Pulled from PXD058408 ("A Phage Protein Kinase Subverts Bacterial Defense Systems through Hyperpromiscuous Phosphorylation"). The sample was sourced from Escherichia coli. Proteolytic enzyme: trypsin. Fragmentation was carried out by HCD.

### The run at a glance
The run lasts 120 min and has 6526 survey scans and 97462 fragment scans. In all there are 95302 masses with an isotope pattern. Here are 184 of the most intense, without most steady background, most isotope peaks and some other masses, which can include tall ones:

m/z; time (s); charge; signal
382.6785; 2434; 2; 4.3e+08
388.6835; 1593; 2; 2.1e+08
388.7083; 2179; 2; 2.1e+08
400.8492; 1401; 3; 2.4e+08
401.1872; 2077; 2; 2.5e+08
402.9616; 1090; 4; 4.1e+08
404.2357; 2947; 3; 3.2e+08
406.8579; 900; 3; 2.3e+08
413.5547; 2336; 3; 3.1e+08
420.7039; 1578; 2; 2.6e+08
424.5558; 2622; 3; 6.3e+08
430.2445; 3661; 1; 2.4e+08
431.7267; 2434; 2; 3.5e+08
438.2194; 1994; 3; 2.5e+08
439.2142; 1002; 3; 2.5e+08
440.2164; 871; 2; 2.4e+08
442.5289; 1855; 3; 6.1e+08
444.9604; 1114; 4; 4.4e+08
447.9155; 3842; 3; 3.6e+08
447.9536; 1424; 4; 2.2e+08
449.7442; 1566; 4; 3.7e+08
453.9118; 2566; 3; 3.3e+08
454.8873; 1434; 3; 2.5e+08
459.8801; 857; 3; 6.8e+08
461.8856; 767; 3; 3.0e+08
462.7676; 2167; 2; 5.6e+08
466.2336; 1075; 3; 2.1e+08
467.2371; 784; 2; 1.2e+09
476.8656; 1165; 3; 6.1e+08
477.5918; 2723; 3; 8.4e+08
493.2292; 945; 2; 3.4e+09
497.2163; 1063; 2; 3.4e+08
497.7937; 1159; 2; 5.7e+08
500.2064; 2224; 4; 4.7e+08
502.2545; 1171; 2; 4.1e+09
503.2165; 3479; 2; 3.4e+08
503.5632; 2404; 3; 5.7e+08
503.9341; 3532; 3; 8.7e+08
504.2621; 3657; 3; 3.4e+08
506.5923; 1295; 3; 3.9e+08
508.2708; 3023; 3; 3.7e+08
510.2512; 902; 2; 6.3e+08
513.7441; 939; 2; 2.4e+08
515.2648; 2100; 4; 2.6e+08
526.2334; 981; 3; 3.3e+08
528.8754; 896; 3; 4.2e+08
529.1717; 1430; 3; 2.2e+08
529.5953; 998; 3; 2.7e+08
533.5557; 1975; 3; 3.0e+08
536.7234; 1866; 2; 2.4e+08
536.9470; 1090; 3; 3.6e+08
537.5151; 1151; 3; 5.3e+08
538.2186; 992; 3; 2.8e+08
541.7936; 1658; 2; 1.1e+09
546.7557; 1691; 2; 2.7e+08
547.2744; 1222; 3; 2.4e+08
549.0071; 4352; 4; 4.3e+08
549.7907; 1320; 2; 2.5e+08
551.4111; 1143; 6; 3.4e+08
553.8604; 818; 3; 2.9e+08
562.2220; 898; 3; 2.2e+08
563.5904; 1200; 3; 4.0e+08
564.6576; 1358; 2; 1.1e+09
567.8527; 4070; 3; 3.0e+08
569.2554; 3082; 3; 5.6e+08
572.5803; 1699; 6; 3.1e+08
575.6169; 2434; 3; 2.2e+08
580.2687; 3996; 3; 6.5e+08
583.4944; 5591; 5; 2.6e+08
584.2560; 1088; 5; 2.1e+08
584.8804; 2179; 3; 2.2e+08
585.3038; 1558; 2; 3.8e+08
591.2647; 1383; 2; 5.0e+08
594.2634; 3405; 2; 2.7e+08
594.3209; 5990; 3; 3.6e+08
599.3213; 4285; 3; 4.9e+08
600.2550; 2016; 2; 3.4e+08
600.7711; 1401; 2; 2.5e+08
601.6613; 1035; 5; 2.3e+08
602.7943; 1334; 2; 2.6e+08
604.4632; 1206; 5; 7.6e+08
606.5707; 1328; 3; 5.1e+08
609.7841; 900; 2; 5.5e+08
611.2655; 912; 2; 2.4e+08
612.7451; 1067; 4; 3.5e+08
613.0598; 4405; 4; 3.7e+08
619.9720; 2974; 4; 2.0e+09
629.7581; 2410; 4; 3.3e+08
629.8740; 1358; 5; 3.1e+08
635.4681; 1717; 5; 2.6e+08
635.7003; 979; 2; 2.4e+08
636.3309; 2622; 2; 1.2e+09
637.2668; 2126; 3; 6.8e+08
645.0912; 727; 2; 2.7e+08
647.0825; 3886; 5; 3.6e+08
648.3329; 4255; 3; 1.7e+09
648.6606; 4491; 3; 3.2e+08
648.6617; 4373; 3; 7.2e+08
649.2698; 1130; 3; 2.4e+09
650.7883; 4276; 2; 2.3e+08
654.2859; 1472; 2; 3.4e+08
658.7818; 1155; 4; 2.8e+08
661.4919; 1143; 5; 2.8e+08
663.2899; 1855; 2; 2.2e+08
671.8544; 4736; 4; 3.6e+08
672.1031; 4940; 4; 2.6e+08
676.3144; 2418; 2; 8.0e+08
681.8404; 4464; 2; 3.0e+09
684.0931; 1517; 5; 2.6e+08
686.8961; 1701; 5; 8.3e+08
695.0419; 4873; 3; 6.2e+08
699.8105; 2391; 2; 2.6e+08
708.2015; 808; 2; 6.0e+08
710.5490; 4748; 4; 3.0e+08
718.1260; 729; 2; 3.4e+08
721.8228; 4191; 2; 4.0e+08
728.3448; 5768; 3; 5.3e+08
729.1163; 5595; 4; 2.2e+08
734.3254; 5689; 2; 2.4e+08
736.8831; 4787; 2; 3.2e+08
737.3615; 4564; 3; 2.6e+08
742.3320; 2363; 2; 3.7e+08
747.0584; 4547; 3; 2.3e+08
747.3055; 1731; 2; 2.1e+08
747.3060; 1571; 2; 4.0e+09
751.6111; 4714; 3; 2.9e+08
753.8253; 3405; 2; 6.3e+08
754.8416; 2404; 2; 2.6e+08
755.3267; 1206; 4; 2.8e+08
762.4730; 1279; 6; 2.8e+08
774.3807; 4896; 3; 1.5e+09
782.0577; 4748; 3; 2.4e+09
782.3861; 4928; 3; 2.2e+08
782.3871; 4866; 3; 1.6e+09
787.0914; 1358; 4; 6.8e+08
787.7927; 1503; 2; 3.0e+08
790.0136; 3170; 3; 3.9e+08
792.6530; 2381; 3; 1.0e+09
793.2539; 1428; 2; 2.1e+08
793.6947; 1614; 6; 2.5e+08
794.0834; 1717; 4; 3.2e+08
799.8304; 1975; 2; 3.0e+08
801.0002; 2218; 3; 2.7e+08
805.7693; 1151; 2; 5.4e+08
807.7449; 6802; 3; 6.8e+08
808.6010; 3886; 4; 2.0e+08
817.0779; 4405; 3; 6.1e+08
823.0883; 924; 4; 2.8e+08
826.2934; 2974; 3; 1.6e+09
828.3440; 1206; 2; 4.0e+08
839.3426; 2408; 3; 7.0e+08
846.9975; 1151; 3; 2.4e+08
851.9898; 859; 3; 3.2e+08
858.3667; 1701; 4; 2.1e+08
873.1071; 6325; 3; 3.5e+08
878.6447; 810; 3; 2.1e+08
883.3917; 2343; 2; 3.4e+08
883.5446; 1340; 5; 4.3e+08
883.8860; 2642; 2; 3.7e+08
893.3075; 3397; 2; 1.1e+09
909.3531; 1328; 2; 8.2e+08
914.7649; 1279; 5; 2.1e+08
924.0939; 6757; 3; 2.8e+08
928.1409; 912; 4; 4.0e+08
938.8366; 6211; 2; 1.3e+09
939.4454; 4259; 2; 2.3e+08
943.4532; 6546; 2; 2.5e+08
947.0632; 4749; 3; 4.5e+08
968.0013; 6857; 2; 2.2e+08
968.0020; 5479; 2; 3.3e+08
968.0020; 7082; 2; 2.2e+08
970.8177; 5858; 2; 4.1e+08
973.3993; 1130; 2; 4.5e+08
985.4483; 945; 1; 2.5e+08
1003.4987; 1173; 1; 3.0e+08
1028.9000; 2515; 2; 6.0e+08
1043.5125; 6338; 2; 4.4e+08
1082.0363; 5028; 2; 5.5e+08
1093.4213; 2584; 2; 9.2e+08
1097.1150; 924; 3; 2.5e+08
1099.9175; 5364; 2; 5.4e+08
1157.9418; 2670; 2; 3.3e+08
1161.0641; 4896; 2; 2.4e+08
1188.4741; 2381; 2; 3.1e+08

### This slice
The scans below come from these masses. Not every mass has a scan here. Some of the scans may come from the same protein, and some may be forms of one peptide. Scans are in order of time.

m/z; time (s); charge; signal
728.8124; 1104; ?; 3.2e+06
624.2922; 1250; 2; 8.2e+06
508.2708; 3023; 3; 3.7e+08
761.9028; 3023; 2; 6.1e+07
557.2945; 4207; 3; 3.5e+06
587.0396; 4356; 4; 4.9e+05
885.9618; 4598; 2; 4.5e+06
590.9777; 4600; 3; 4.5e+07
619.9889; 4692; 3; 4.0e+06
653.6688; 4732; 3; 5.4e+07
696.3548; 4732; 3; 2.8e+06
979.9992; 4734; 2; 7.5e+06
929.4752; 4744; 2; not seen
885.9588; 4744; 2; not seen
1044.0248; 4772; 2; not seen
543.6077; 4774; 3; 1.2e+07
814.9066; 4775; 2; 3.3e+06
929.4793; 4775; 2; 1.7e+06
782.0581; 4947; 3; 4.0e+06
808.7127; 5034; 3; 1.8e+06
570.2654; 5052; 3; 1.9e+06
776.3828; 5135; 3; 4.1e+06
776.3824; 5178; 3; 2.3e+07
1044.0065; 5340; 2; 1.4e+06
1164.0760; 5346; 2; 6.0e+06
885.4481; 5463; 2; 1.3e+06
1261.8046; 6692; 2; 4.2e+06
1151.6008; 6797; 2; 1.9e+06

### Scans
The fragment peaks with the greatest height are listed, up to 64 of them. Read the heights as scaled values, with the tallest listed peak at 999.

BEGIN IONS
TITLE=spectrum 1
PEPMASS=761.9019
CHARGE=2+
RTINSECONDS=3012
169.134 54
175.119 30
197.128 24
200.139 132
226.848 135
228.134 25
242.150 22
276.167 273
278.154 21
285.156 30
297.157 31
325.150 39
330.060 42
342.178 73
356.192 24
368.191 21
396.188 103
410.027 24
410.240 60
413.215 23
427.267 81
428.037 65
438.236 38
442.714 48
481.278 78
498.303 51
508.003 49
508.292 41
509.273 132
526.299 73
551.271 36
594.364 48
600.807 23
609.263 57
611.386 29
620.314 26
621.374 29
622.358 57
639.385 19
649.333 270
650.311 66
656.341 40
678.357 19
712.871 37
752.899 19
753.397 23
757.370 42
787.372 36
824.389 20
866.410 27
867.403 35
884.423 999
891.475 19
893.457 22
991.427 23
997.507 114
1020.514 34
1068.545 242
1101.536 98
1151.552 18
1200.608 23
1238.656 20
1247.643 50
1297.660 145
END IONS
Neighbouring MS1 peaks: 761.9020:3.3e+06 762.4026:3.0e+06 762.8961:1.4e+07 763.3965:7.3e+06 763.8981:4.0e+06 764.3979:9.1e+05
Plausible peptides:
* LGNGIAIPHGTTDTR | confident
Protein: Multiphosphoryl transfer protein (fruB, P69812)
Peak identities: y1 (175.12), internal GIA (242.15), y2 (276.17), b3 (285.16), b4-NH3 (325.15), b4 (342.18), internal NGIA (356.19), b5-NH3 (438.24), y8^2 (442.71), a6 (498.30), b6-H2O (508.29), b6-NH3 (509.27), b6 (526.30), internal PHGTTD (609.26), a7 (611.39), b7-H2O (621.37), b7-NH3 (622.36), b7 (639.39), y6 (650.31), prec-H2O^2 (752.90), prec-NH3^2 (753.40), y7 (787.37), y8-H2O (866.41), y8-NH3 (867.40), y8 (884.42), y9 (997.51), y10 (1068.55), y12 (1238.66), b13 (1247.64)

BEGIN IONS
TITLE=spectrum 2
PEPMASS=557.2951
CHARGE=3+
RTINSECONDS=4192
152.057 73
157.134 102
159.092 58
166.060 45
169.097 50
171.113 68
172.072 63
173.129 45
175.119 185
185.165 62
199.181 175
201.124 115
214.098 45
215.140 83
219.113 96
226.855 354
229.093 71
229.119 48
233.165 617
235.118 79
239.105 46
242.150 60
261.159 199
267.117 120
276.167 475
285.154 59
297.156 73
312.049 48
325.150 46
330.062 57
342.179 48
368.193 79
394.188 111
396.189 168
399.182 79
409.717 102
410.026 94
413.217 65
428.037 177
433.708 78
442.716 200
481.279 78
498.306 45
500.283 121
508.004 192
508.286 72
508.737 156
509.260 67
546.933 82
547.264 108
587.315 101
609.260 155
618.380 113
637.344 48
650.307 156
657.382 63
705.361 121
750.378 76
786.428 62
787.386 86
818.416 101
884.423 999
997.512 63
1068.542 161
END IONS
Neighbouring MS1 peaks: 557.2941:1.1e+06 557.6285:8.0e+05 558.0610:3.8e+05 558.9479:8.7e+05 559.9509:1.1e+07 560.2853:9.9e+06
Relative to scan 1, this peptide measures about 147.07 Da heavier. Shared peaks include that scan's y1, y2, y6, y8, y8^2, y9 and y10.
Plausible peptides:
* FLGNGIAIPHGTTDTR | confident
Protein: Multiphosphoryl transfer protein (fruB, P69812)
Peak identities: internal LG (171.11), internal GN (172.07), y1 (175.12), internal GNG (229.09), a2 (233.17), internal PH (235.12), internal GIA (242.15), b2 (261.16), y2 (276.17), internal LGN (285.15), internal LGNG (342.18), y7^2 (394.19), y8-H2O^2 (433.71), y8^2 (442.72), internal PHGTTD (609.26), y6 (650.31), y14^2 (705.36), y8 (884.42), y9 (997.51), y10 (1068.54)

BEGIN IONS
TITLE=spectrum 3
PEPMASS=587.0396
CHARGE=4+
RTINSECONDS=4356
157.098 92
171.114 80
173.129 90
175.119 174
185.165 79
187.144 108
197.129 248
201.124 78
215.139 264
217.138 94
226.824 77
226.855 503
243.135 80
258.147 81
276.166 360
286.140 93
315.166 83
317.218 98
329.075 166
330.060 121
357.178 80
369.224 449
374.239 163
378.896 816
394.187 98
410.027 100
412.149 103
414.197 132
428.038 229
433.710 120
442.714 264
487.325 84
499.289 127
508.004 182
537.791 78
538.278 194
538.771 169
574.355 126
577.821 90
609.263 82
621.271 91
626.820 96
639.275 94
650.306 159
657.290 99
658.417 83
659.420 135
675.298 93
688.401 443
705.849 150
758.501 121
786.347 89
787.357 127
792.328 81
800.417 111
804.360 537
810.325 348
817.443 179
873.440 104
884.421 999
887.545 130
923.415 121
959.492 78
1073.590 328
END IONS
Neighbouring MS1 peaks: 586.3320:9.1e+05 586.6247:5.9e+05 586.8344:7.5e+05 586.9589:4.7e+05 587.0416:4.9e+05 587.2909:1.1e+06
Relative to scan 2, this peptide measures about 675.27 Da heavier. Shared peaks include that scan's y1, y2, y6, y7^2, y8 and y8^2.
Plausible peptides:
* EQQTSTFLGN(deam)GIAIPHGTTDTR | likely
Protein: Multiphosphoryl transfer protein (fruB, P69812), if the peptide is right
Peak identities: y1 (175.12), y2 (276.17), internal LGN(deam) (286.14), internal N(deam)GIA (357.18), y7^2 (394.19), y8-H2O^2 (433.71), y8^2 (442.71), internal PHGTTD (609.26), y6 (650.31), b6-H2O (657.29), b6 (675.30), y14^2 (705.85), y7 (787.36), b7-H2O (804.36), y8 (884.42)

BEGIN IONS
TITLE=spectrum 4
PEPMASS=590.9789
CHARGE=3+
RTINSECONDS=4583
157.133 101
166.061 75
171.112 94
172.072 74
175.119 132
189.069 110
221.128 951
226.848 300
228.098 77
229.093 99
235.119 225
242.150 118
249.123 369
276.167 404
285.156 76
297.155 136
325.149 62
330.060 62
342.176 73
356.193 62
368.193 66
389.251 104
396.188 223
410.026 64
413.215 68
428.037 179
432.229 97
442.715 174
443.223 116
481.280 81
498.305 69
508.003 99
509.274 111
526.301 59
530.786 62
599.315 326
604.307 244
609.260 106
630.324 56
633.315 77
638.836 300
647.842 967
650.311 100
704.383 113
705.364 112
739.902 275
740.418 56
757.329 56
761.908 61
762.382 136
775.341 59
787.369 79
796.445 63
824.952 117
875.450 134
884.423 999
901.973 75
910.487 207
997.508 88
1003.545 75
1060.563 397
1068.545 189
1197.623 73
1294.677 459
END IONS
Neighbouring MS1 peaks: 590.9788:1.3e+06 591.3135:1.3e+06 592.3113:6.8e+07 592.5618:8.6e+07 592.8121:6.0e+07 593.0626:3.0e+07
Relative to scan 2, the neutral mass is about 101.05 Da heavier. Recurring here: scan 2's y1, y2, y6, y8, y8^2, y9, y10 and y14^2.
Plausible peptides:
* TFLGNGIAIPHGTTDTR | confident
Protein: Multiphosphoryl transfer protein (fruB, P69812)
Peak identities: y1 (175.12), a2 (221.13), internal GNG (229.09), internal GIA (242.15), b2 (249.12), y2 (276.17), internal LGN (285.16), internal LGNG (342.18), internal NGIA (356.19), y8^2 (442.72), internal PHGTTD (609.26), y6 (650.31), y14^2 (705.36), y15^2 (761.91), y7 (787.37), y8 (884.42), y9 (997.51), y10 (1068.55)

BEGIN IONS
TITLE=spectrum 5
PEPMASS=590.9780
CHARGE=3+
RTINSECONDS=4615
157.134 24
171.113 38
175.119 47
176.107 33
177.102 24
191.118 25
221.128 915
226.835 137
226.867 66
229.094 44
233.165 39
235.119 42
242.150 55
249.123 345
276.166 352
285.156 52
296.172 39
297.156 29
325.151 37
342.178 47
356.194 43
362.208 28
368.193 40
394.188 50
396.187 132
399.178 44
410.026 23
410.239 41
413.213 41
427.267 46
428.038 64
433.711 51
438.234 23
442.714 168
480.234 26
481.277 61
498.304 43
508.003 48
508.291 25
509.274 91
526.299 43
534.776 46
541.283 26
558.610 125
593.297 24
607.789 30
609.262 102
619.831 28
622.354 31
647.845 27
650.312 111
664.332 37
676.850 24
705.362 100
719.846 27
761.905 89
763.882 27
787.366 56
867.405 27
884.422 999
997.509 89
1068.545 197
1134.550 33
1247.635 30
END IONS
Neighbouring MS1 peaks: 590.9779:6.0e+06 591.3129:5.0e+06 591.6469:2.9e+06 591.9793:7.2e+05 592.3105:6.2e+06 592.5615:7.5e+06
Same precursor as scan 4. Recurring here: that scan's y6, y7, y8, y8^2, y9, y10, y14^2 and y15^2.
Plausible peptides:
* TFLGNGIAIPHGTTDTR | confident
Protein: Multiphosphoryl transfer protein (fruB, P69812)
Peak identities: internal LG (171.11), y1 (175.12), a2 (221.13), internal GNG (229.09), internal PH (235.12), internal GIA (242.15), b2 (249.12), y2 (276.17), internal LGN (285.16), internal LGNG (342.18), internal NGIA (356.19), b3 (362.21), y7^2 (394.19), y8-H2O^2 (433.71), y8^2 (442.71), y10^2 (534.78), internal PHGTTD (609.26), y12^2 (619.83), y6 (650.31), y13^2 (676.85), y14^2 (705.36), y15^2 (761.91), y7 (787.37), y8-NH3 (867.41), y8 (884.42), y9 (997.51), y10 (1068.55)

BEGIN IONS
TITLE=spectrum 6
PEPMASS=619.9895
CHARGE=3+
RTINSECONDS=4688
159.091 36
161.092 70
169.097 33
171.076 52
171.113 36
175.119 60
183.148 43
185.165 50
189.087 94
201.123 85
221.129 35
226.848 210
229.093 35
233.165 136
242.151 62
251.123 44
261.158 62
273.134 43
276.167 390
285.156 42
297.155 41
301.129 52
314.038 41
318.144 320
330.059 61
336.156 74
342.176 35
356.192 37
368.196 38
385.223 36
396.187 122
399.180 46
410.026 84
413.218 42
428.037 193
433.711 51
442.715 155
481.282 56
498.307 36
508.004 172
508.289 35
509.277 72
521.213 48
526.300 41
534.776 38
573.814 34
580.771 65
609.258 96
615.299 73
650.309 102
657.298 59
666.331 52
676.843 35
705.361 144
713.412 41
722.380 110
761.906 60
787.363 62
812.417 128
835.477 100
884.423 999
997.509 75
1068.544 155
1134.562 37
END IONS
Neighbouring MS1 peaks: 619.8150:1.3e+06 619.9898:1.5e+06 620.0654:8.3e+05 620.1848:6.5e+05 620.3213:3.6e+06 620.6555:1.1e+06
Compared with scan 4, the neutral mass is about 87.03 Da heavier. Recurring here: scan 4's y6, y7, y8, y8^2, y9, y10, y14^2 and y15^2. Moved by the same mass: that scan's b2 to 336.16 (b3 here).
Plausible peptides:
* STFLGNGIAIPHGTTDTR | confident
Protein: Multiphosphoryl transfer protein (fruB, P69812)
Peak identities: a2 (161.09), b2-H2O (171.08), internal LG (171.11), y1 (175.12), b2 (189.09), internal GNG (229.09), internal FL-CO (233.17), internal GIA (242.15), internal FL (261.16), y2 (276.17), internal LGN (285.16), b3-H2O (318.14), b3 (336.16), internal LGNG (342.18), internal NGIA (356.19), y8-H2O^2 (433.71), y8^2 (442.72), y10^2 (534.78), internal PHGTTD (609.26), y6 (650.31), y13^2 (676.84), y14^2 (705.36), y15^2 (761.91), y7 (787.36), y8 (884.42), y9 (997.51), y10 (1068.54)

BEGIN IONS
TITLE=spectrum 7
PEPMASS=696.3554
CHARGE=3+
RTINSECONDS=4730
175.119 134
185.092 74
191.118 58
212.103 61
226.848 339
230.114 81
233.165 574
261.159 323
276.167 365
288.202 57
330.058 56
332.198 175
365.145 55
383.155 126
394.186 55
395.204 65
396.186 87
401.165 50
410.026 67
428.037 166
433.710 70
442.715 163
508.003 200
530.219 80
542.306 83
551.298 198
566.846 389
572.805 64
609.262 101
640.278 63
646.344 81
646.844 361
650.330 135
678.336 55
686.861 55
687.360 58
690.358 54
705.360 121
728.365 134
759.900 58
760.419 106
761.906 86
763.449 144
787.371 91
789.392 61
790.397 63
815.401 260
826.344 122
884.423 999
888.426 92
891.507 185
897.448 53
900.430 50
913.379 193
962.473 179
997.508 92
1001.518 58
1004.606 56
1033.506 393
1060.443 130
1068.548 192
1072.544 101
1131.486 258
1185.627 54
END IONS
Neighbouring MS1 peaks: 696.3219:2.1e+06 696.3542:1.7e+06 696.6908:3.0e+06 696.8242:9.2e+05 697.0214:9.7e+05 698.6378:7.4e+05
Compared with scan 6, this peptide measures about 229.10 Da heavier. The peaks in common include that scan's y2, y7, y8, y8^2, y9, y10, y14^2 and y15^2.
Plausible peptides:
* QTSTFLGNGIAIPHGTTDTR | probable
Protein: Multiphosphoryl transfer protein (fruB, P69812)
Peak identities: y1 (175.12), b2-H2O (212.10), b2 (230.11), y2 (276.17), y7^2 (394.19), b4-NH3 (401.17), y8-H2O^2 (433.71), y8^2 (442.72), internal PHGTTD (609.26), prec-H2O^3 (690.36), y14^2 (705.36), y15^2 (761.91), y7 (787.37), y8 (884.42), b9-H2O (888.43), b18-H2O^2 (897.45), y9 (997.51), b10-H2O (1001.52), y10 (1068.55), b11-H2O (1072.54), b12-H2O (1185.63)

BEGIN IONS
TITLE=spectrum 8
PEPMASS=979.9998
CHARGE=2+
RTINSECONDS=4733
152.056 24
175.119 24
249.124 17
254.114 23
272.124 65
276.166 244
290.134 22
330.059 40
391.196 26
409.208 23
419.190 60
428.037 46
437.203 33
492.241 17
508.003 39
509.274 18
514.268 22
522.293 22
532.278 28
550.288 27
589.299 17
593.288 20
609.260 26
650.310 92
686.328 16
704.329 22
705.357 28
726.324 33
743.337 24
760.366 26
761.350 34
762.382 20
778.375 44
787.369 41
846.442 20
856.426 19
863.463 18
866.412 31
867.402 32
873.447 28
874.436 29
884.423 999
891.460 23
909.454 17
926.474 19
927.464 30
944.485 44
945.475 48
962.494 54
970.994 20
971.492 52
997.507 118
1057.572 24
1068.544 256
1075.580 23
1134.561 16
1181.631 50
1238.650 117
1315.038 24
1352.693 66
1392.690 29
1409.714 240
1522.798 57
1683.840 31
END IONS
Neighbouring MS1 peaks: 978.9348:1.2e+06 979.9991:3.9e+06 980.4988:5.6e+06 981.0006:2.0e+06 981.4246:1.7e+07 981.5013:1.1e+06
Against scan 6, this peptide measures about 101.04 Da heavier. Shared peaks include that scan's y1, y2, y6, y7, y8, y9, y10 and y14^2. Shifted by that mass: that scan's b3 to 437.20 (b4 here).
Plausible peptides:
* TSTFLGNGIAIPHGTTDTR | confident
Protein: Multiphosphoryl transfer protein (fruB, P69812)
Peak identities: y1 (175.12), internal TF (249.12), b3-H2O (272.12), y2 (276.17), b3 (290.13), y3 (391.20), a4 (409.21), b4-H2O (419.19), b4 (437.20), y4 (492.24), a5 (522.29), b5-H2O (532.28), b5 (550.29), b6-H2O (589.30), y5 (593.29), internal PHGTTD (609.26), y6 (650.31), b7-NH3 (704.33), y14^2 (705.36), b8-H2O (760.37), b8-NH3 (761.35), b8 (778.38), y7 (787.37), a9 (863.46), y8-H2O (866.41), y8-NH3 (867.40), b9-H2O (873.45), b9-NH3 (874.44), y8 (884.42), b9 (891.46), b10-H2O (944.49), b10-NH3 (945.48), b10 (962.49), prec-H2O^2 (970.99), prec-NH3^2 (971.49), y9 (997.51), b11-H2O (1057.57), y10 (1068.54), b11 (1075.58), y11 (1181.63), y12 (1238.65), y13 (1352.69), y14-NH3 (1392.69), y14 (1409.71), y15 (1522.80), b17 (1683.84)

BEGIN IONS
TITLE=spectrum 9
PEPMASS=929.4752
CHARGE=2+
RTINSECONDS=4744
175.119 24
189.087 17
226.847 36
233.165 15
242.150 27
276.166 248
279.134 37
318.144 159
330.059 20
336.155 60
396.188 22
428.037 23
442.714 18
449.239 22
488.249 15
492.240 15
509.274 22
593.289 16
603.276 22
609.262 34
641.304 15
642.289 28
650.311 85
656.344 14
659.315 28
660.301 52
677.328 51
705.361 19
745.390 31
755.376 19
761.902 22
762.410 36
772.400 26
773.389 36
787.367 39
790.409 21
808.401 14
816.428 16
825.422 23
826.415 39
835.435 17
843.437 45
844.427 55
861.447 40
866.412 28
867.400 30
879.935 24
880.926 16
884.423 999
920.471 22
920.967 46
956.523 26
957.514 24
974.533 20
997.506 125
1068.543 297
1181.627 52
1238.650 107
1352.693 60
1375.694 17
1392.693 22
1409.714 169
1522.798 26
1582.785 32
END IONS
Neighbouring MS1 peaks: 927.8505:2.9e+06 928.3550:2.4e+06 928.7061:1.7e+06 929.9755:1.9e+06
Same neutral mass as scan 6, at another charge. Shared peaks include that scan's y2, y6, y7, y8, y9, y10, y14^2 and y15^2.
Plausible peptides:
* STFLGNGIAIPHGTTDTR | confident
Protein: Multiphosphoryl transfer protein (fruB, P69812)
Peak identities: y1 (175.12), b2 (189.09), internal GIA (242.15), y2 (276.17), b3-H2O (318.14), b3 (336.16), b4 (449.24), b5-H2O (488.25), y4 (492.24), y5 (593.29), b6-NH3 (603.28), internal PHGTTD (609.26), y6 (650.31), b7-H2O (659.32), b7-NH3 (660.30), b7 (677.33), y14^2 (705.36), y15^2 (761.90), a8 (762.41), b8-H2O (772.40), b8-NH3 (773.39), y7 (787.37), b8 (790.41), y16^2 (835.44), b9-H2O (843.44), b9-NH3 (844.43), b9 (861.45), y8-H2O (866.41), y8-NH3 (867.40), y8 (884.42), prec-H2O^2 (920.47), prec-NH3^2 (920.97), b10-H2O (956.52), b10 (974.53), y9 (997.51), y10 (1068.54), y11 (1181.63), y12 (1238.65), y13 (1352.69), y14-NH3 (1392.69), y14 (1409.71), y15 (1522.80), b16 (1582.79)

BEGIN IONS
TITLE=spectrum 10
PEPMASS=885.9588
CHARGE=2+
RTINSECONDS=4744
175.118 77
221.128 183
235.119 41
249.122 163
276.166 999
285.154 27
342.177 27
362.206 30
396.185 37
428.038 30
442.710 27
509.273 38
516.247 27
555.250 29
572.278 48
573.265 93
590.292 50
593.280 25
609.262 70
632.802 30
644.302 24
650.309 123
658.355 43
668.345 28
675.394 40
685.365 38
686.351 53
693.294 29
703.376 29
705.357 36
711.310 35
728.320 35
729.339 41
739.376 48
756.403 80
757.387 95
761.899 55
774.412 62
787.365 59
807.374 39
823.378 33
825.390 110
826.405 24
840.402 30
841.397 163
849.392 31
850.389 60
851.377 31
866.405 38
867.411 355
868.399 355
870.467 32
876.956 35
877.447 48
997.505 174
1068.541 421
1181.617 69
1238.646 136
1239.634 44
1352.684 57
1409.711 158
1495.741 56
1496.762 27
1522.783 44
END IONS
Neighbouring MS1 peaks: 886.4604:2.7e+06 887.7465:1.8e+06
The same neutral mass as scan 5, in a different charge state, but 2 min later. Shared peaks include that scan's y2, y6, y7, y8^2, y9, y10, y14^2 and y15^2.
Plausible peptides:
* TFLGNGIAIPHGTTDTR | confident
Protein: Multiphosphoryl transfer protein (fruB, P69812)
Peak identities: y1 (175.12), a2 (221.13), internal PH (235.12), b2 (249.12), y2 (276.17), internal LGN (285.15), internal LGNG (342.18), b3 (362.21), y8^2 (442.71), b5-NH3 (516.25), b6-H2O (572.28), b6-NH3 (573.27), b6 (590.29), internal PHGTTD (609.26), y6 (650.31), b7-H2O (685.37), b7-NH3 (686.35), b7 (703.38), y14^2 (705.36), b15-H2O^2 (739.38), b8-H2O (756.40), b8-NH3 (757.39), y15^2 (761.90), b8 (774.41), y7 (787.37), y8-H2O (866.41), b9-NH3 (870.47), prec-H2O^2 (876.96), prec-NH3^2 (877.45), y9 (997.51), y10 (1068.54), y11 (1181.62), y12 (1238.65), y13 (1352.68), y14 (1409.71), b15 (1495.74), y15 (1522.78)

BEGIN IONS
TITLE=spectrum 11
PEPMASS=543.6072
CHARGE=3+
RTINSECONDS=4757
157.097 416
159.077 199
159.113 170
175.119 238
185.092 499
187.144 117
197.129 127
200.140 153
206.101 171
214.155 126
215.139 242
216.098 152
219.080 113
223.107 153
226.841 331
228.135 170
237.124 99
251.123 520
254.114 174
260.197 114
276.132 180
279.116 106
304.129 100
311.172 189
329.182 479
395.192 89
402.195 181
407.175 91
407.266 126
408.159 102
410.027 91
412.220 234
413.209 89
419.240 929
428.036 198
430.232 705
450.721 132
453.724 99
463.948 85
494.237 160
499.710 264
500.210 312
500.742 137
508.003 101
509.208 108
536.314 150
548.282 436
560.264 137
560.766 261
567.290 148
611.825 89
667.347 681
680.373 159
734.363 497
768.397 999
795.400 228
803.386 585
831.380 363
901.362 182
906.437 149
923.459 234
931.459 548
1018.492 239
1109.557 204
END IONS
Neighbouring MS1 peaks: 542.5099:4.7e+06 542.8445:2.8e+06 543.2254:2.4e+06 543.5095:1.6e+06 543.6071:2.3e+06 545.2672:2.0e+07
Plausible peptides:
* MFQLSVQDIHPGEK | confident
Protein: Multiphosphoryl transfer protein (fruB, P69812)
Peak identities: a2 (251.12), b2 (279.12), internal QLS-H2O (311.17), internal QLS (329.18), b3 (407.18), y4-H2O (412.22), y4 (430.23), y8-NH3^2 (453.72), internal QDIH (494.24), y5 (567.29), y11^2 (611.83), y12-NH3^2 (667.35), y6 (680.37), y7 (795.40), y8-NH3 (906.44), y8 (923.46), y10 (1109.56)

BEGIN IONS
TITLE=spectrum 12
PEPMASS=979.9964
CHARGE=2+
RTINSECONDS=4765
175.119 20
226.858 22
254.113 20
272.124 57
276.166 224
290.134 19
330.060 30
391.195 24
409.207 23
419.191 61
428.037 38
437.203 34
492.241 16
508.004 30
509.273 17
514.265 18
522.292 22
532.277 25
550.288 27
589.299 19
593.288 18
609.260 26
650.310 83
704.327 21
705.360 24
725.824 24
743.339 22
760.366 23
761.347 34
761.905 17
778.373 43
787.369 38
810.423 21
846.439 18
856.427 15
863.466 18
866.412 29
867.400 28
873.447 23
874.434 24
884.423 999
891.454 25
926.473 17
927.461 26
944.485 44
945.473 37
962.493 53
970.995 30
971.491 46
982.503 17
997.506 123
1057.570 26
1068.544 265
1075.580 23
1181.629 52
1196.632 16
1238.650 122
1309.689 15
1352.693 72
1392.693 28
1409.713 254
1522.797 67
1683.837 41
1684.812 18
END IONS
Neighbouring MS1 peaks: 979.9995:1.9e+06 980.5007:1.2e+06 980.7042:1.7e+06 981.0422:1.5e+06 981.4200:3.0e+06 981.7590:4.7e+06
Same precursor as scan 8. The peaks in common include that scan's y9, y10, y11, y12, y13, y14, y14^2 and y15.
Plausible peptides:
* TSTFLGNGIAIPHGTTDTR | confident
Protein: Multiphosphoryl transfer protein (fruB, P69812)
Peak identities: y1 (175.12), b3-H2O (272.12), y2 (276.17), b3 (290.13), y3 (391.20), a4 (409.21), b4-H2O (419.19), b4 (437.20), y4 (492.24), a5 (522.29), b5-H2O (532.28), b5 (550.29), b6-H2O (589.30), y5 (593.29), internal PHGTTD (609.26), y6 (650.31), b7-NH3 (704.33), y14^2 (705.36), b8-H2O (760.37), b8-NH3 (761.35), y15^2 (761.91), b8 (778.37), y7 (787.37), a9 (863.47), y8-H2O (866.41), y8-NH3 (867.40), b9-H2O (873.45), b9-NH3 (874.43), y8 (884.42), b9 (891.45), b10-H2O (944.49), b10-NH3 (945.47), b10 (962.49), prec-H2O^2 (971.00), prec-NH3^2 (971.49), y9 (997.51), b11-H2O (1057.57), y10 (1068.54), b11 (1075.58), y11 (1181.63), y12 (1238.65), b13 (1309.69), y13 (1352.69), y14-NH3 (1392.69), y14 (1409.71), y15 (1522.80), b17 (1683.84)

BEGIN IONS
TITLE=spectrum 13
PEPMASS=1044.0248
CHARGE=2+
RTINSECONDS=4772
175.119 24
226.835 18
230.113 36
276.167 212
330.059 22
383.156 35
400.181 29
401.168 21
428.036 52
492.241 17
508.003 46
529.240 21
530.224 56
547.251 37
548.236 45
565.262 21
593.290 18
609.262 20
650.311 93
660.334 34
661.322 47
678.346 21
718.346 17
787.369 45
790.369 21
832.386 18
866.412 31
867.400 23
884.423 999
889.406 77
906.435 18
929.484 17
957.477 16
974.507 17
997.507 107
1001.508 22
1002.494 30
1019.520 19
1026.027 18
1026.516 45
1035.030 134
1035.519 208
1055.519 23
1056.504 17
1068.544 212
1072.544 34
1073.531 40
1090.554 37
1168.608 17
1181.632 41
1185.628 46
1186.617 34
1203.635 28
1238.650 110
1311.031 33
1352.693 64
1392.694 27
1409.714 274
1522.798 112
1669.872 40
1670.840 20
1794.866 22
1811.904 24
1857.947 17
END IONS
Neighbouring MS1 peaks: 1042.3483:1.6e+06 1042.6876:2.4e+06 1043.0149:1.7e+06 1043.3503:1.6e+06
The same neutral mass as scan 7, in a different charge state. Shared peaks include scan 7's b2, y1, y2, y7, y8, y9 and y10.
Plausible peptides:
* QTSTFLGNGIAIPHGTTDTR | confident
Protein: Multiphosphoryl transfer protein (fruB, P69812)
Peak identities: y1 (175.12), b2 (230.11), y2 (276.17), b4-H2O (400.18), b4-NH3 (401.17), y4 (492.24), b5-H2O (547.25), b5-NH3 (548.24), b5 (565.26), y5 (593.29), internal PHGTTD (609.26), y6 (650.31), b6-H2O (660.33), b6-NH3 (661.32), b6 (678.35), b7-NH3 (718.35), y7 (787.37), b8-NH3 (832.39), y8-H2O (866.41), y8-NH3 (867.40), y8 (884.42), b9-NH3 (889.41), b9 (906.44), y18^2 (929.48), y9 (997.51), b10-H2O (1001.51), b10-NH3 (1002.49), b10 (1019.52), prec-H2O^2 (1035.03), prec-NH3^2 (1035.52), y10 (1068.54), b11-H2O (1072.54), b11-NH3 (1073.53), b11 (1090.55), y11 (1181.63), b12-H2O (1185.63), b12-NH3 (1186.62), b12 (1203.64), y12 (1238.65), y13 (1352.69), y14-NH3 (1392.69), y14 (1409.71), y15 (1522.80), y16 (1669.87), b18-NH3 (1794.87), b18 (1811.90), y18 (1857.95)

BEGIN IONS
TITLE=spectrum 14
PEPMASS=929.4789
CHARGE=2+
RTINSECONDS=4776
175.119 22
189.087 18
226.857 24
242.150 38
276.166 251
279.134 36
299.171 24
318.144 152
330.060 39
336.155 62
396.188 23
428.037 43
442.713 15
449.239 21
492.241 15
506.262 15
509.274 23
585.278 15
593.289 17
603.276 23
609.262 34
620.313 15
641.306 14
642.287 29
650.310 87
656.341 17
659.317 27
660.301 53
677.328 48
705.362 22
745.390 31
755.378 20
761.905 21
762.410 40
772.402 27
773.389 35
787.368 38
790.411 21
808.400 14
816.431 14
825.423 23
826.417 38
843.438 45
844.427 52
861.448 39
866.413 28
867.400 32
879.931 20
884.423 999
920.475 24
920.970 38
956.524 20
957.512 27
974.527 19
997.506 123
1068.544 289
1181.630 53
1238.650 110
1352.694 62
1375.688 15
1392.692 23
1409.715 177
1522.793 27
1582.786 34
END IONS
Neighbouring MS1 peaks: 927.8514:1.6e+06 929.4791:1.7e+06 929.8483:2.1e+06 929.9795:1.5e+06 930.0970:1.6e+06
Same neutral mass as scan 6, at another charge. Shared peaks include scan 6's y2, y6, y7, y8, y9, y10, y14^2 and y15^2.
Plausible peptides:
* STFLGNGIAIPHGTTDTR | confident
Protein: Multiphosphoryl transfer protein (fruB, P69812)
Peak identities: y1 (175.12), b2 (189.09), internal GIA (242.15), y2 (276.17), b3-H2O (318.14), b3 (336.16), b4 (449.24), y4 (492.24), b5 (506.26), y5 (593.29), b6-NH3 (603.28), internal PHGTTD (609.26), y6 (650.31), b7-H2O (659.32), b7-NH3 (660.30), b7 (677.33), y14^2 (705.36), y15^2 (761.91), a8 (762.41), b8-H2O (772.40), b8-NH3 (773.39), y7 (787.37), b8 (790.41), b9-H2O (843.44), b9-NH3 (844.43), b9 (861.45), y8-H2O (866.41), y8-NH3 (867.40), y8 (884.42), prec-H2O^2 (920.48), prec-NH3^2 (920.97), b10-H2O (956.52), b10-NH3 (957.51), b10 (974.53), y9 (997.51), y10 (1068.54), y11 (1181.63), y12 (1238.65), y13 (1352.69), y14-NH3 (1392.69), y14 (1409.72), y15 (1522.79), b16 (1582.79)

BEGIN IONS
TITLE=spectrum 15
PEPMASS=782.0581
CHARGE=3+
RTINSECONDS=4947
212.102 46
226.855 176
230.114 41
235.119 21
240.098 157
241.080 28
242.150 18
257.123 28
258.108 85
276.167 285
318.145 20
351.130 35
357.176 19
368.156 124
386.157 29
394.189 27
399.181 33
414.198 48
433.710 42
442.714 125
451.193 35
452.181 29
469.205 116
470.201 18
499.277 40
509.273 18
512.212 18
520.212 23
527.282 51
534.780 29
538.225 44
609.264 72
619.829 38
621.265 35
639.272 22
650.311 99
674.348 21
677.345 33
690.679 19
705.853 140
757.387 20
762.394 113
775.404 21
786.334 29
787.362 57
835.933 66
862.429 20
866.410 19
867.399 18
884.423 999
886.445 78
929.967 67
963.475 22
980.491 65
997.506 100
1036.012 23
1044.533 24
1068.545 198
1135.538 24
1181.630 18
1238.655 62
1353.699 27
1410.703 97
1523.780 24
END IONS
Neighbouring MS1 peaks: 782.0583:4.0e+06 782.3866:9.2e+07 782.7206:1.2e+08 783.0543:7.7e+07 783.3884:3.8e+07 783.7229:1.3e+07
Relative to scan 7, the neutral mass is about 257.11 Da heavier. The peaks in common include scan 7's y2, y7^2, y8, y8^2, y9 and y10.
Plausible peptides:
* EQQTSTFLGNGIAIPHGTTDTR | probable
Protein: Multiphosphoryl transfer protein (fruB, P69812)
Peak identities: a2 (230.11), internal PH (235.12), b2-H2O (240.10), b2-NH3 (241.08), internal GIA (242.15), internal QQ (257.12), b2 (258.11), y2 (276.17), b3-H2O (368.16), y7^2 (394.19), y8-H2O^2 (433.71), y8^2 (442.71), b4-H2O (469.21), y10^2 (534.78), internal PHGTTD (609.26), y12^2 (619.83), y6 (650.31), y8-H2O (866.41), y8-NH3 (867.40), y8 (884.42), y9 (997.51), y10 (1068.55), y11 (1181.63), y12 (1238.66)

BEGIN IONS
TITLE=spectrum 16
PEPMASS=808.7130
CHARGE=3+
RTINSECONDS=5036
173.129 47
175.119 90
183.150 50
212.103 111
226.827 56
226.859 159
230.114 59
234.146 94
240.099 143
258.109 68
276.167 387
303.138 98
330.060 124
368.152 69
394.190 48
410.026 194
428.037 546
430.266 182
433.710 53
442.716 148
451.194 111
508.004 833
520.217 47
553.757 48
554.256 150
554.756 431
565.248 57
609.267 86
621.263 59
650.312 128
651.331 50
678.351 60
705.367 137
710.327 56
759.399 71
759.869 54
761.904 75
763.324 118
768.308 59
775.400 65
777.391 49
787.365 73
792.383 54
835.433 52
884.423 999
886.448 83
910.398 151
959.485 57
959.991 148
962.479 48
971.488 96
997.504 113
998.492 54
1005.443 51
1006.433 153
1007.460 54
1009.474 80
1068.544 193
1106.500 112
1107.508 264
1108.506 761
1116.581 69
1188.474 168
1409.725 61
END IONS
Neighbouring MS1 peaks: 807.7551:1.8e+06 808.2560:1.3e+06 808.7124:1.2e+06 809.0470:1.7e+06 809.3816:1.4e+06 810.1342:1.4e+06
Compared with scan 15, this peptide measures about 79.96 Da heavier. Recurring here: scan 15's b2, y2, y6, y7^2, y8, y8^2, y9 and y10.
Plausible peptides:
* EQQTS(ph)TFLGNGIAIPHGTTDTR | possible
* EQQT(ph)STFLGNGIAIPHGTTDTR | unlikely
* EQQTST(ph)FLGNGIAIPHGTTDTR | unlikely
Too few site-determining ions to place the modification firmly.
Protein: Multiphosphoryl transfer protein (fruB, P69812)
Peak identities for the first candidate: y1 (175.12), a2 (230.11), b2-H2O (240.10), b2 (258.11), y2 (276.17), b3-H2O (368.15), y7^2 (394.19), y8-H2O^2 (433.71), y8^2 (442.72), internal PHGTTD (609.27), y6 (650.31), y14^2 (705.37), y15^2 (761.90), y7 (787.37), y16^2 (835.43), y8 (884.42), y9 (997.50), y10 (1068.54), y14 (1409.73)

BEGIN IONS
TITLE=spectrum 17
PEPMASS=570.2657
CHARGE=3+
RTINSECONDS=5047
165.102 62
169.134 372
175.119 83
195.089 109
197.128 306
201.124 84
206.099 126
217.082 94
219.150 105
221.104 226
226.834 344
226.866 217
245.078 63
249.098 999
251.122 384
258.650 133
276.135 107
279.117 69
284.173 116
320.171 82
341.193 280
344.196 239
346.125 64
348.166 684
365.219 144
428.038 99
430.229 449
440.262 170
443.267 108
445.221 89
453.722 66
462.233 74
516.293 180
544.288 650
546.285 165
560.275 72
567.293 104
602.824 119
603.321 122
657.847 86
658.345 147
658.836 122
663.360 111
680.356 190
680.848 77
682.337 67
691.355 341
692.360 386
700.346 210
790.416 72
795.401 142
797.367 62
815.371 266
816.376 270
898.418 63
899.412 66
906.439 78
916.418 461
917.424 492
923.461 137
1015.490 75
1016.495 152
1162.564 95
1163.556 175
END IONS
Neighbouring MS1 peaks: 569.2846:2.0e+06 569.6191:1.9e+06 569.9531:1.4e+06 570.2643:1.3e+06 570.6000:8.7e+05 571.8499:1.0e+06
Against scan 11, the neutral mass is about 79.98 Da heavier. Recurring here: that scan's b2, y4, y5, y7 and y8.
Plausible peptides:
* MFQLS(ph)VQDIHPGEK | probable
Protein: Multiphosphoryl transfer protein (fruB, P69812)
Peak identities: a2 (251.12), b2 (279.12), y4 (430.23), y8-NH3^2 (453.72), y8^2 (462.23), y5 (567.29), y11-H3PO4^2 (602.82), y11-H3PO4^2 13C (603.32), y7 (795.40), y8-NH3 (906.44), y8 (923.46)

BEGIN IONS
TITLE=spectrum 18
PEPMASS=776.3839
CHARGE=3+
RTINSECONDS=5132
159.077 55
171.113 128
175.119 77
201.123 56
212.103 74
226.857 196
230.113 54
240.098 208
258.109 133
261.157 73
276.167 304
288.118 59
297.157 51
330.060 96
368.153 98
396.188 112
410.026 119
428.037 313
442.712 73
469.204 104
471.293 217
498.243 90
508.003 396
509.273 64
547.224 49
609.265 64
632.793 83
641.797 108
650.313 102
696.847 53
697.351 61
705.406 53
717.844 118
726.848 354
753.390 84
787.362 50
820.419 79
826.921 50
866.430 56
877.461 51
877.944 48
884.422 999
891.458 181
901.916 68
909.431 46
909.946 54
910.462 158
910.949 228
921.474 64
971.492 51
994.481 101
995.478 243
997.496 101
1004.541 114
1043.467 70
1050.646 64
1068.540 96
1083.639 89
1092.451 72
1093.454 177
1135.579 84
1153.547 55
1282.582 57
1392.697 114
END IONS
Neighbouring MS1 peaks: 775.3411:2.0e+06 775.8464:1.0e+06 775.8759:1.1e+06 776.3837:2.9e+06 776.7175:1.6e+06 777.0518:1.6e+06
Relative to scan 15, this peptide measures about 17.02 Da lighter. The peaks in common include scan 15's b2, y2, y6, y8, y8^2, y9 and y10.
Plausible peptides:
* EQQTSTFLGN(-nh3)GIAIPHGTTDTR | likely
Protein: Multiphosphoryl transfer protein (fruB, P69812), if the peptide is right
Peak identities: y1 (175.12), a2 (230.11), b2-H2O (240.10), b2 (258.11), y2 (276.17), b3-H2O (368.15), y8^2 (442.71), b4-H2O (469.20), internal PHGTTD (609.27), y6 (650.31), y14^2 (696.85), y14^2 13C (697.35), y15^2 (753.39), y7 (787.36), y16^2 (826.92), y17^2 (877.46), y8 (884.42), b18-H2O^2 (909.43), b18-NH3^2 (909.95), y19^2 (971.49), y9 (997.50), y10 (1068.54), y14 (1392.70)

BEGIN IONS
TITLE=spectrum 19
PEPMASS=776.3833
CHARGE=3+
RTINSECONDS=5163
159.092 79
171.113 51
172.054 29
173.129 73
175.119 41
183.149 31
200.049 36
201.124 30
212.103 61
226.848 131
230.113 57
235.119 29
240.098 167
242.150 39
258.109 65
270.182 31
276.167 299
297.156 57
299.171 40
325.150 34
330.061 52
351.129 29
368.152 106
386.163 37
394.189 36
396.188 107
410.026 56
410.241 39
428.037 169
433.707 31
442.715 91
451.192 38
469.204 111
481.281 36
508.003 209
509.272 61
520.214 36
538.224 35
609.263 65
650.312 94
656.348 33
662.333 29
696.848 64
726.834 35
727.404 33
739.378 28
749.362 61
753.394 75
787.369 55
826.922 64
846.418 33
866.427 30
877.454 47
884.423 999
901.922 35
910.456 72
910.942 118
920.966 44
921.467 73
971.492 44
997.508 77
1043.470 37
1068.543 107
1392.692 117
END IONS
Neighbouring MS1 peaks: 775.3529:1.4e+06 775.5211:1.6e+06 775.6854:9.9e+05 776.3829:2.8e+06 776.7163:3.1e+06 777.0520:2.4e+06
Relative to scan 15, this peptide measures about 17.02 Da lighter. Recurring here: scan 15's b2, y2, y6, y7^2, y8, y8^2, y9 and y10.
Plausible peptides:
* EQQTSTFLGN(-nh3)GIAIPHGTTDTR | likely
Protein: Multiphosphoryl transfer protein (fruB, P69812), if the peptide is right
Peak identities: internal LG (171.11), y1 (175.12), a2 (230.11), internal PH (235.12), b2-H2O (240.10), internal GIA (242.15), b2 (258.11), y2 (276.17), internal LGN(-nh3)G (325.15), y7^2 (394.19), y8-H2O^2 (433.71), y8^2 (442.72), b4-H2O (469.20), internal PHGTTD (609.26), y6 (650.31), y14^2 (696.85), y15^2 (753.39), y7 (787.37), y16^2 (826.92), y17^2 (877.45), y8 (884.42), y18^2 (920.97), y18^2 13C (921.47), y19^2 (971.49), y9 (997.51), y10 (1068.54), y14 (1392.69)

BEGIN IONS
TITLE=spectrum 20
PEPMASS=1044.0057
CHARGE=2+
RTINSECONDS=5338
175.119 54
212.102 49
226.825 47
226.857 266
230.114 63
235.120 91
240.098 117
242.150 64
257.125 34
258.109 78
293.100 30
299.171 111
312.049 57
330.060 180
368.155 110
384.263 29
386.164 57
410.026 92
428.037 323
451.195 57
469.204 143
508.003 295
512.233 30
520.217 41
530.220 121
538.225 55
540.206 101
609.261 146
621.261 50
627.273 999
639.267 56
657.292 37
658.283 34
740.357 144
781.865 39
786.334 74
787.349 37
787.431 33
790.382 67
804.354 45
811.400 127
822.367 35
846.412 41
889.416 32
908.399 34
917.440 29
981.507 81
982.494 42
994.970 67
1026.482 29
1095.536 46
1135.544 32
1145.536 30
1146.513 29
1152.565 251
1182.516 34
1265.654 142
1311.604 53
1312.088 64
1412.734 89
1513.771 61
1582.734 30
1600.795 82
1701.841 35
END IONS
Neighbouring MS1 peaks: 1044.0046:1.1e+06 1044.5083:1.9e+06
Against scan 15, the neutral mass is about 257.16 Da lighter. Recurring here: that scan's b2. Shifted by that mass: scan 15's y8 to 627.27 (y6 here), y9 to 740.36 (y7 here), y10 to 811.40 (y8 here), y12 to 981.51 (y10 here).
Plausible peptides:
* EQQTSTFLGNGIAIPHGTTD | confident
Protein: Multiphosphoryl transfer protein (fruB, P69812)
Peak identities: a2 (230.11), internal PH (235.12), b2-H2O (240.10), internal GIA (242.15), internal QQ (257.13), b2 (258.11), b3-H2O (368.16), b3 (386.16), b4-H2O (469.20), y5 (530.22), y6-H2O (609.26), y6 (627.27), b6-H2O (657.29), y7 (740.36), b7-H2O (804.35), y8 (811.40), b7 (822.37), b8-H2O (917.44), y10 (981.51), y11 (1095.54), y12-NH3 (1135.54), b11-H2O (1145.54), b11-NH3 (1146.51), y12 (1152.57), y13 (1265.65), y14 (1412.73), y15 (1513.77), y16 (1600.80), y17 (1701.84)

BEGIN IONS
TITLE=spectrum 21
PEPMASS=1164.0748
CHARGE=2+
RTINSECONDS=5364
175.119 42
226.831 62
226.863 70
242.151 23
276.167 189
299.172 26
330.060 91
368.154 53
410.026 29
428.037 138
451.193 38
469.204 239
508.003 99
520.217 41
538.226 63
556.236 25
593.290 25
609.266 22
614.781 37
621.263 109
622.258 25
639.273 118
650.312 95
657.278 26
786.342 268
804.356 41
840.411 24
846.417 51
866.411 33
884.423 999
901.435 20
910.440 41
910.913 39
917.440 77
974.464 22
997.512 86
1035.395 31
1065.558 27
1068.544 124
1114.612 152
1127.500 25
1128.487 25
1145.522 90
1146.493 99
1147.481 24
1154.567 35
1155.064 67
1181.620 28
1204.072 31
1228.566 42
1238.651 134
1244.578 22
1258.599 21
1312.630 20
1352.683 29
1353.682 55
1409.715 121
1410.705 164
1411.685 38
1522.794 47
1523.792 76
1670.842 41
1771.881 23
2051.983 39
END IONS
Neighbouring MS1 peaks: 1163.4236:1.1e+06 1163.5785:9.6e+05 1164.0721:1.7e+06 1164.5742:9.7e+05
Plausible peptides:
* EQQTSTFLGN(-nh3)GIAIPHGTTDTR | possible
Protein: Multiphosphoryl transfer protein (fruB, P69812), if the peptide is right
Peak identities: y1 (175.12), internal GIA (242.15), y2 (276.17), b3-H2O (368.15), b4-H2O (469.20), b5-H2O (556.24), y5 (593.29), internal PHGTTD (609.27), y6 (650.31), b6-H2O (657.28), b7-H2O (804.36), y8-H2O (866.41), y8 (884.42), b8-H2O (917.44), b9-H2O (974.46), y9 (997.51), y10 (1068.54), b11-H2O (1128.49), prec-H2O^2 (1155.06), y11 (1181.62), y12 (1238.65), b13-H2O (1312.63), b20 (2051.98)

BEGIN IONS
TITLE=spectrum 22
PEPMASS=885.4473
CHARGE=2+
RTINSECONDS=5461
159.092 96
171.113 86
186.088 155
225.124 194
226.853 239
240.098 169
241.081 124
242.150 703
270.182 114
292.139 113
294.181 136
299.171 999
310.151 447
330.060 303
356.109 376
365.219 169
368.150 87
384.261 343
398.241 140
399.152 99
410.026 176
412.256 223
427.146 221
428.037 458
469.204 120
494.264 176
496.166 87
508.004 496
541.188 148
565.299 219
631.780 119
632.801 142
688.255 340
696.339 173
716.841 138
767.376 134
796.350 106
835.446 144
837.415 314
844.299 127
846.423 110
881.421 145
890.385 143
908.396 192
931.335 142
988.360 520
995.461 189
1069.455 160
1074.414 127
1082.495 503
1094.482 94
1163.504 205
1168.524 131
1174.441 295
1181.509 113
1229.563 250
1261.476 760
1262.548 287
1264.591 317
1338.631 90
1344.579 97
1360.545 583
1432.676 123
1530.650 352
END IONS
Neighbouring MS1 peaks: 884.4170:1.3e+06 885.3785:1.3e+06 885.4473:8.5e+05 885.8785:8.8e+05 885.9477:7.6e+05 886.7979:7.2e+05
Plausible peptides:
* EQQTSTFLGNGIAIPHG | possible
Protein: Multiphosphoryl transfer protein (fruB, P69812), if the peptide is right
Peak identities: b2-H2O (240.10), b2-NH3 (241.08), y3-H2O (292.14), y3 (310.15), b3-H2O (368.15), b4-H2O (469.20), y5 (494.26), y9 (835.45)

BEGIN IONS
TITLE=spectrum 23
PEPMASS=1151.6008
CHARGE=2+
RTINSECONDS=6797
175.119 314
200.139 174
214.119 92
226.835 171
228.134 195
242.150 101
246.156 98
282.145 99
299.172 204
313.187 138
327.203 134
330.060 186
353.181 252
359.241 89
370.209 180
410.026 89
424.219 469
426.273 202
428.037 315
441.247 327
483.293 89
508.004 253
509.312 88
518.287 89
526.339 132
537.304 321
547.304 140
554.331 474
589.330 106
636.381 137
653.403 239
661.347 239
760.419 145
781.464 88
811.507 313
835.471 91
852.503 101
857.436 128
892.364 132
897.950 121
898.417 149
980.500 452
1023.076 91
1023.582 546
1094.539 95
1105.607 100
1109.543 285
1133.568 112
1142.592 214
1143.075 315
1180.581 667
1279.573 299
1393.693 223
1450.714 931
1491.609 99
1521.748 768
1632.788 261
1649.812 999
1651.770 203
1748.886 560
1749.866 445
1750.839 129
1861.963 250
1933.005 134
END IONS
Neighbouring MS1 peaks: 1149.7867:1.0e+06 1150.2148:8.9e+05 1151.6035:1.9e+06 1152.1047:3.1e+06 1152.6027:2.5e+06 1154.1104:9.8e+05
Plausible peptides:
* QVAAALVQAGNVAEGYVNGMLAR | confident
Protein: Multiphosphoryl transfer protein (fruB, P69812)
Peak identities: y1 (175.12), a2 (200.14), internal NV (214.12), b2 (228.13), internal VAA (242.15), y2 (246.16), b3-NH3 (282.15), b3 (299.17), internal VAAA (313.19), internal AAAL (327.20), b4-NH3 (353.18), y3 (359.24), b4 (370.21), b5-NH3 (424.22), b5 (441.25), a6 (526.34), b6-NH3 (537.30), y5 (547.30), b6 (554.33), b7 (653.40), y6 (661.35), y7 (760.42), b8 (781.46), b9-NH3 (835.47), b9 (852.50), y9 (980.50), b12-NH3 (1105.61), y10 (1109.54), prec-H2O^2 (1142.59), y11 (1180.58), y13 (1393.69), y14 (1450.71), y15 (1521.75), y16-NH3 (1632.79), y16 (1649.81), y17 (1748.89), y18 (1861.96), y19 (1933.01)

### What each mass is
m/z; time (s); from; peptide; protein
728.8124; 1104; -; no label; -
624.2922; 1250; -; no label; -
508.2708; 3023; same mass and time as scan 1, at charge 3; LGNGIAIPHGTTDTR; fruB
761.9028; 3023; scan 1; LGNGIAIPHGTTDTR; fruB
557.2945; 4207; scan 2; FLGNGIAIPHGTTDTR; fruB
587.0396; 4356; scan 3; EQQTSTFLGN(deam)GIAIPHGTTDTR (uncertain); fruB, if the peptide is right
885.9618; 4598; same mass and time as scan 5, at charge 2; TFLGNGIAIPHGTTDTR; fruB
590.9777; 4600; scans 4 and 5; TFLGNGIAIPHGTTDTR; fruB
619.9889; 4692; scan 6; STFLGNGIAIPHGTTDTR; fruB
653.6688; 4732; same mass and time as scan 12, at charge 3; TSTFLGNGIAIPHGTTDTR; fruB
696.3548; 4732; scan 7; QTSTFLGNGIAIPHGTTDTR; fruB
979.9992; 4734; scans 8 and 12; TSTFLGNGIAIPHGTTDTR; fruB
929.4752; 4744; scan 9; STFLGNGIAIPHGTTDTR; fruB
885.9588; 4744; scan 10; TFLGNGIAIPHGTTDTR; fruB
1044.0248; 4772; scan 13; QTSTFLGNGIAIPHGTTDTR; fruB
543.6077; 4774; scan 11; MFQLSVQDIHPGEK; fruB
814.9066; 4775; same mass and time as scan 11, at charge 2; MFQLSVQDIHPGEK; fruB
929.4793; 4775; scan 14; STFLGNGIAIPHGTTDTR; fruB
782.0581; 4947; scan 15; EQQTSTFLGNGIAIPHGTTDTR; fruB
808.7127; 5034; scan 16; EQQTS(ph)TFLGNGIAIPHGTTDTR (site uncertain); fruB
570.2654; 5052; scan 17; MFQLS(ph)VQDIHPGEK; fruB
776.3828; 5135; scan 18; EQQTSTFLGN(-nh3)GIAIPHGTTDTR (uncertain); fruB, if the peptide is right
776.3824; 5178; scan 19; EQQTSTFLGN(-nh3)GIAIPHGTTDTR (uncertain); fruB, if the peptide is right
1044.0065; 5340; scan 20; EQQTSTFLGNGIAIPHGTTD; fruB
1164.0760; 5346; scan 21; EQQTSTFLGN(-nh3)GIAIPHGTTDTR (only a guess); fruB, if the peptide is right
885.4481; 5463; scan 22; EQQTSTFLGNGIAIPHG (uncertain); fruB, if the peptide is right
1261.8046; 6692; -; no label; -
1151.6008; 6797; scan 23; QVAAALVQAGNVAEGYVNGMLAR; fruB

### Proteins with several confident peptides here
- Scans 1, 2, 4, 5, 6, 7, 8, 9, 10, 11, 12, 13, 14, 15, 16, 17, 20 and 23: 10 peptides of Multiphosphoryl transfer protein (fruB, P69812). These scans cover residues 1-14 and 24-68 of its 376 residues. Scans 3, 18, 19, 21 and 22 may belong here too.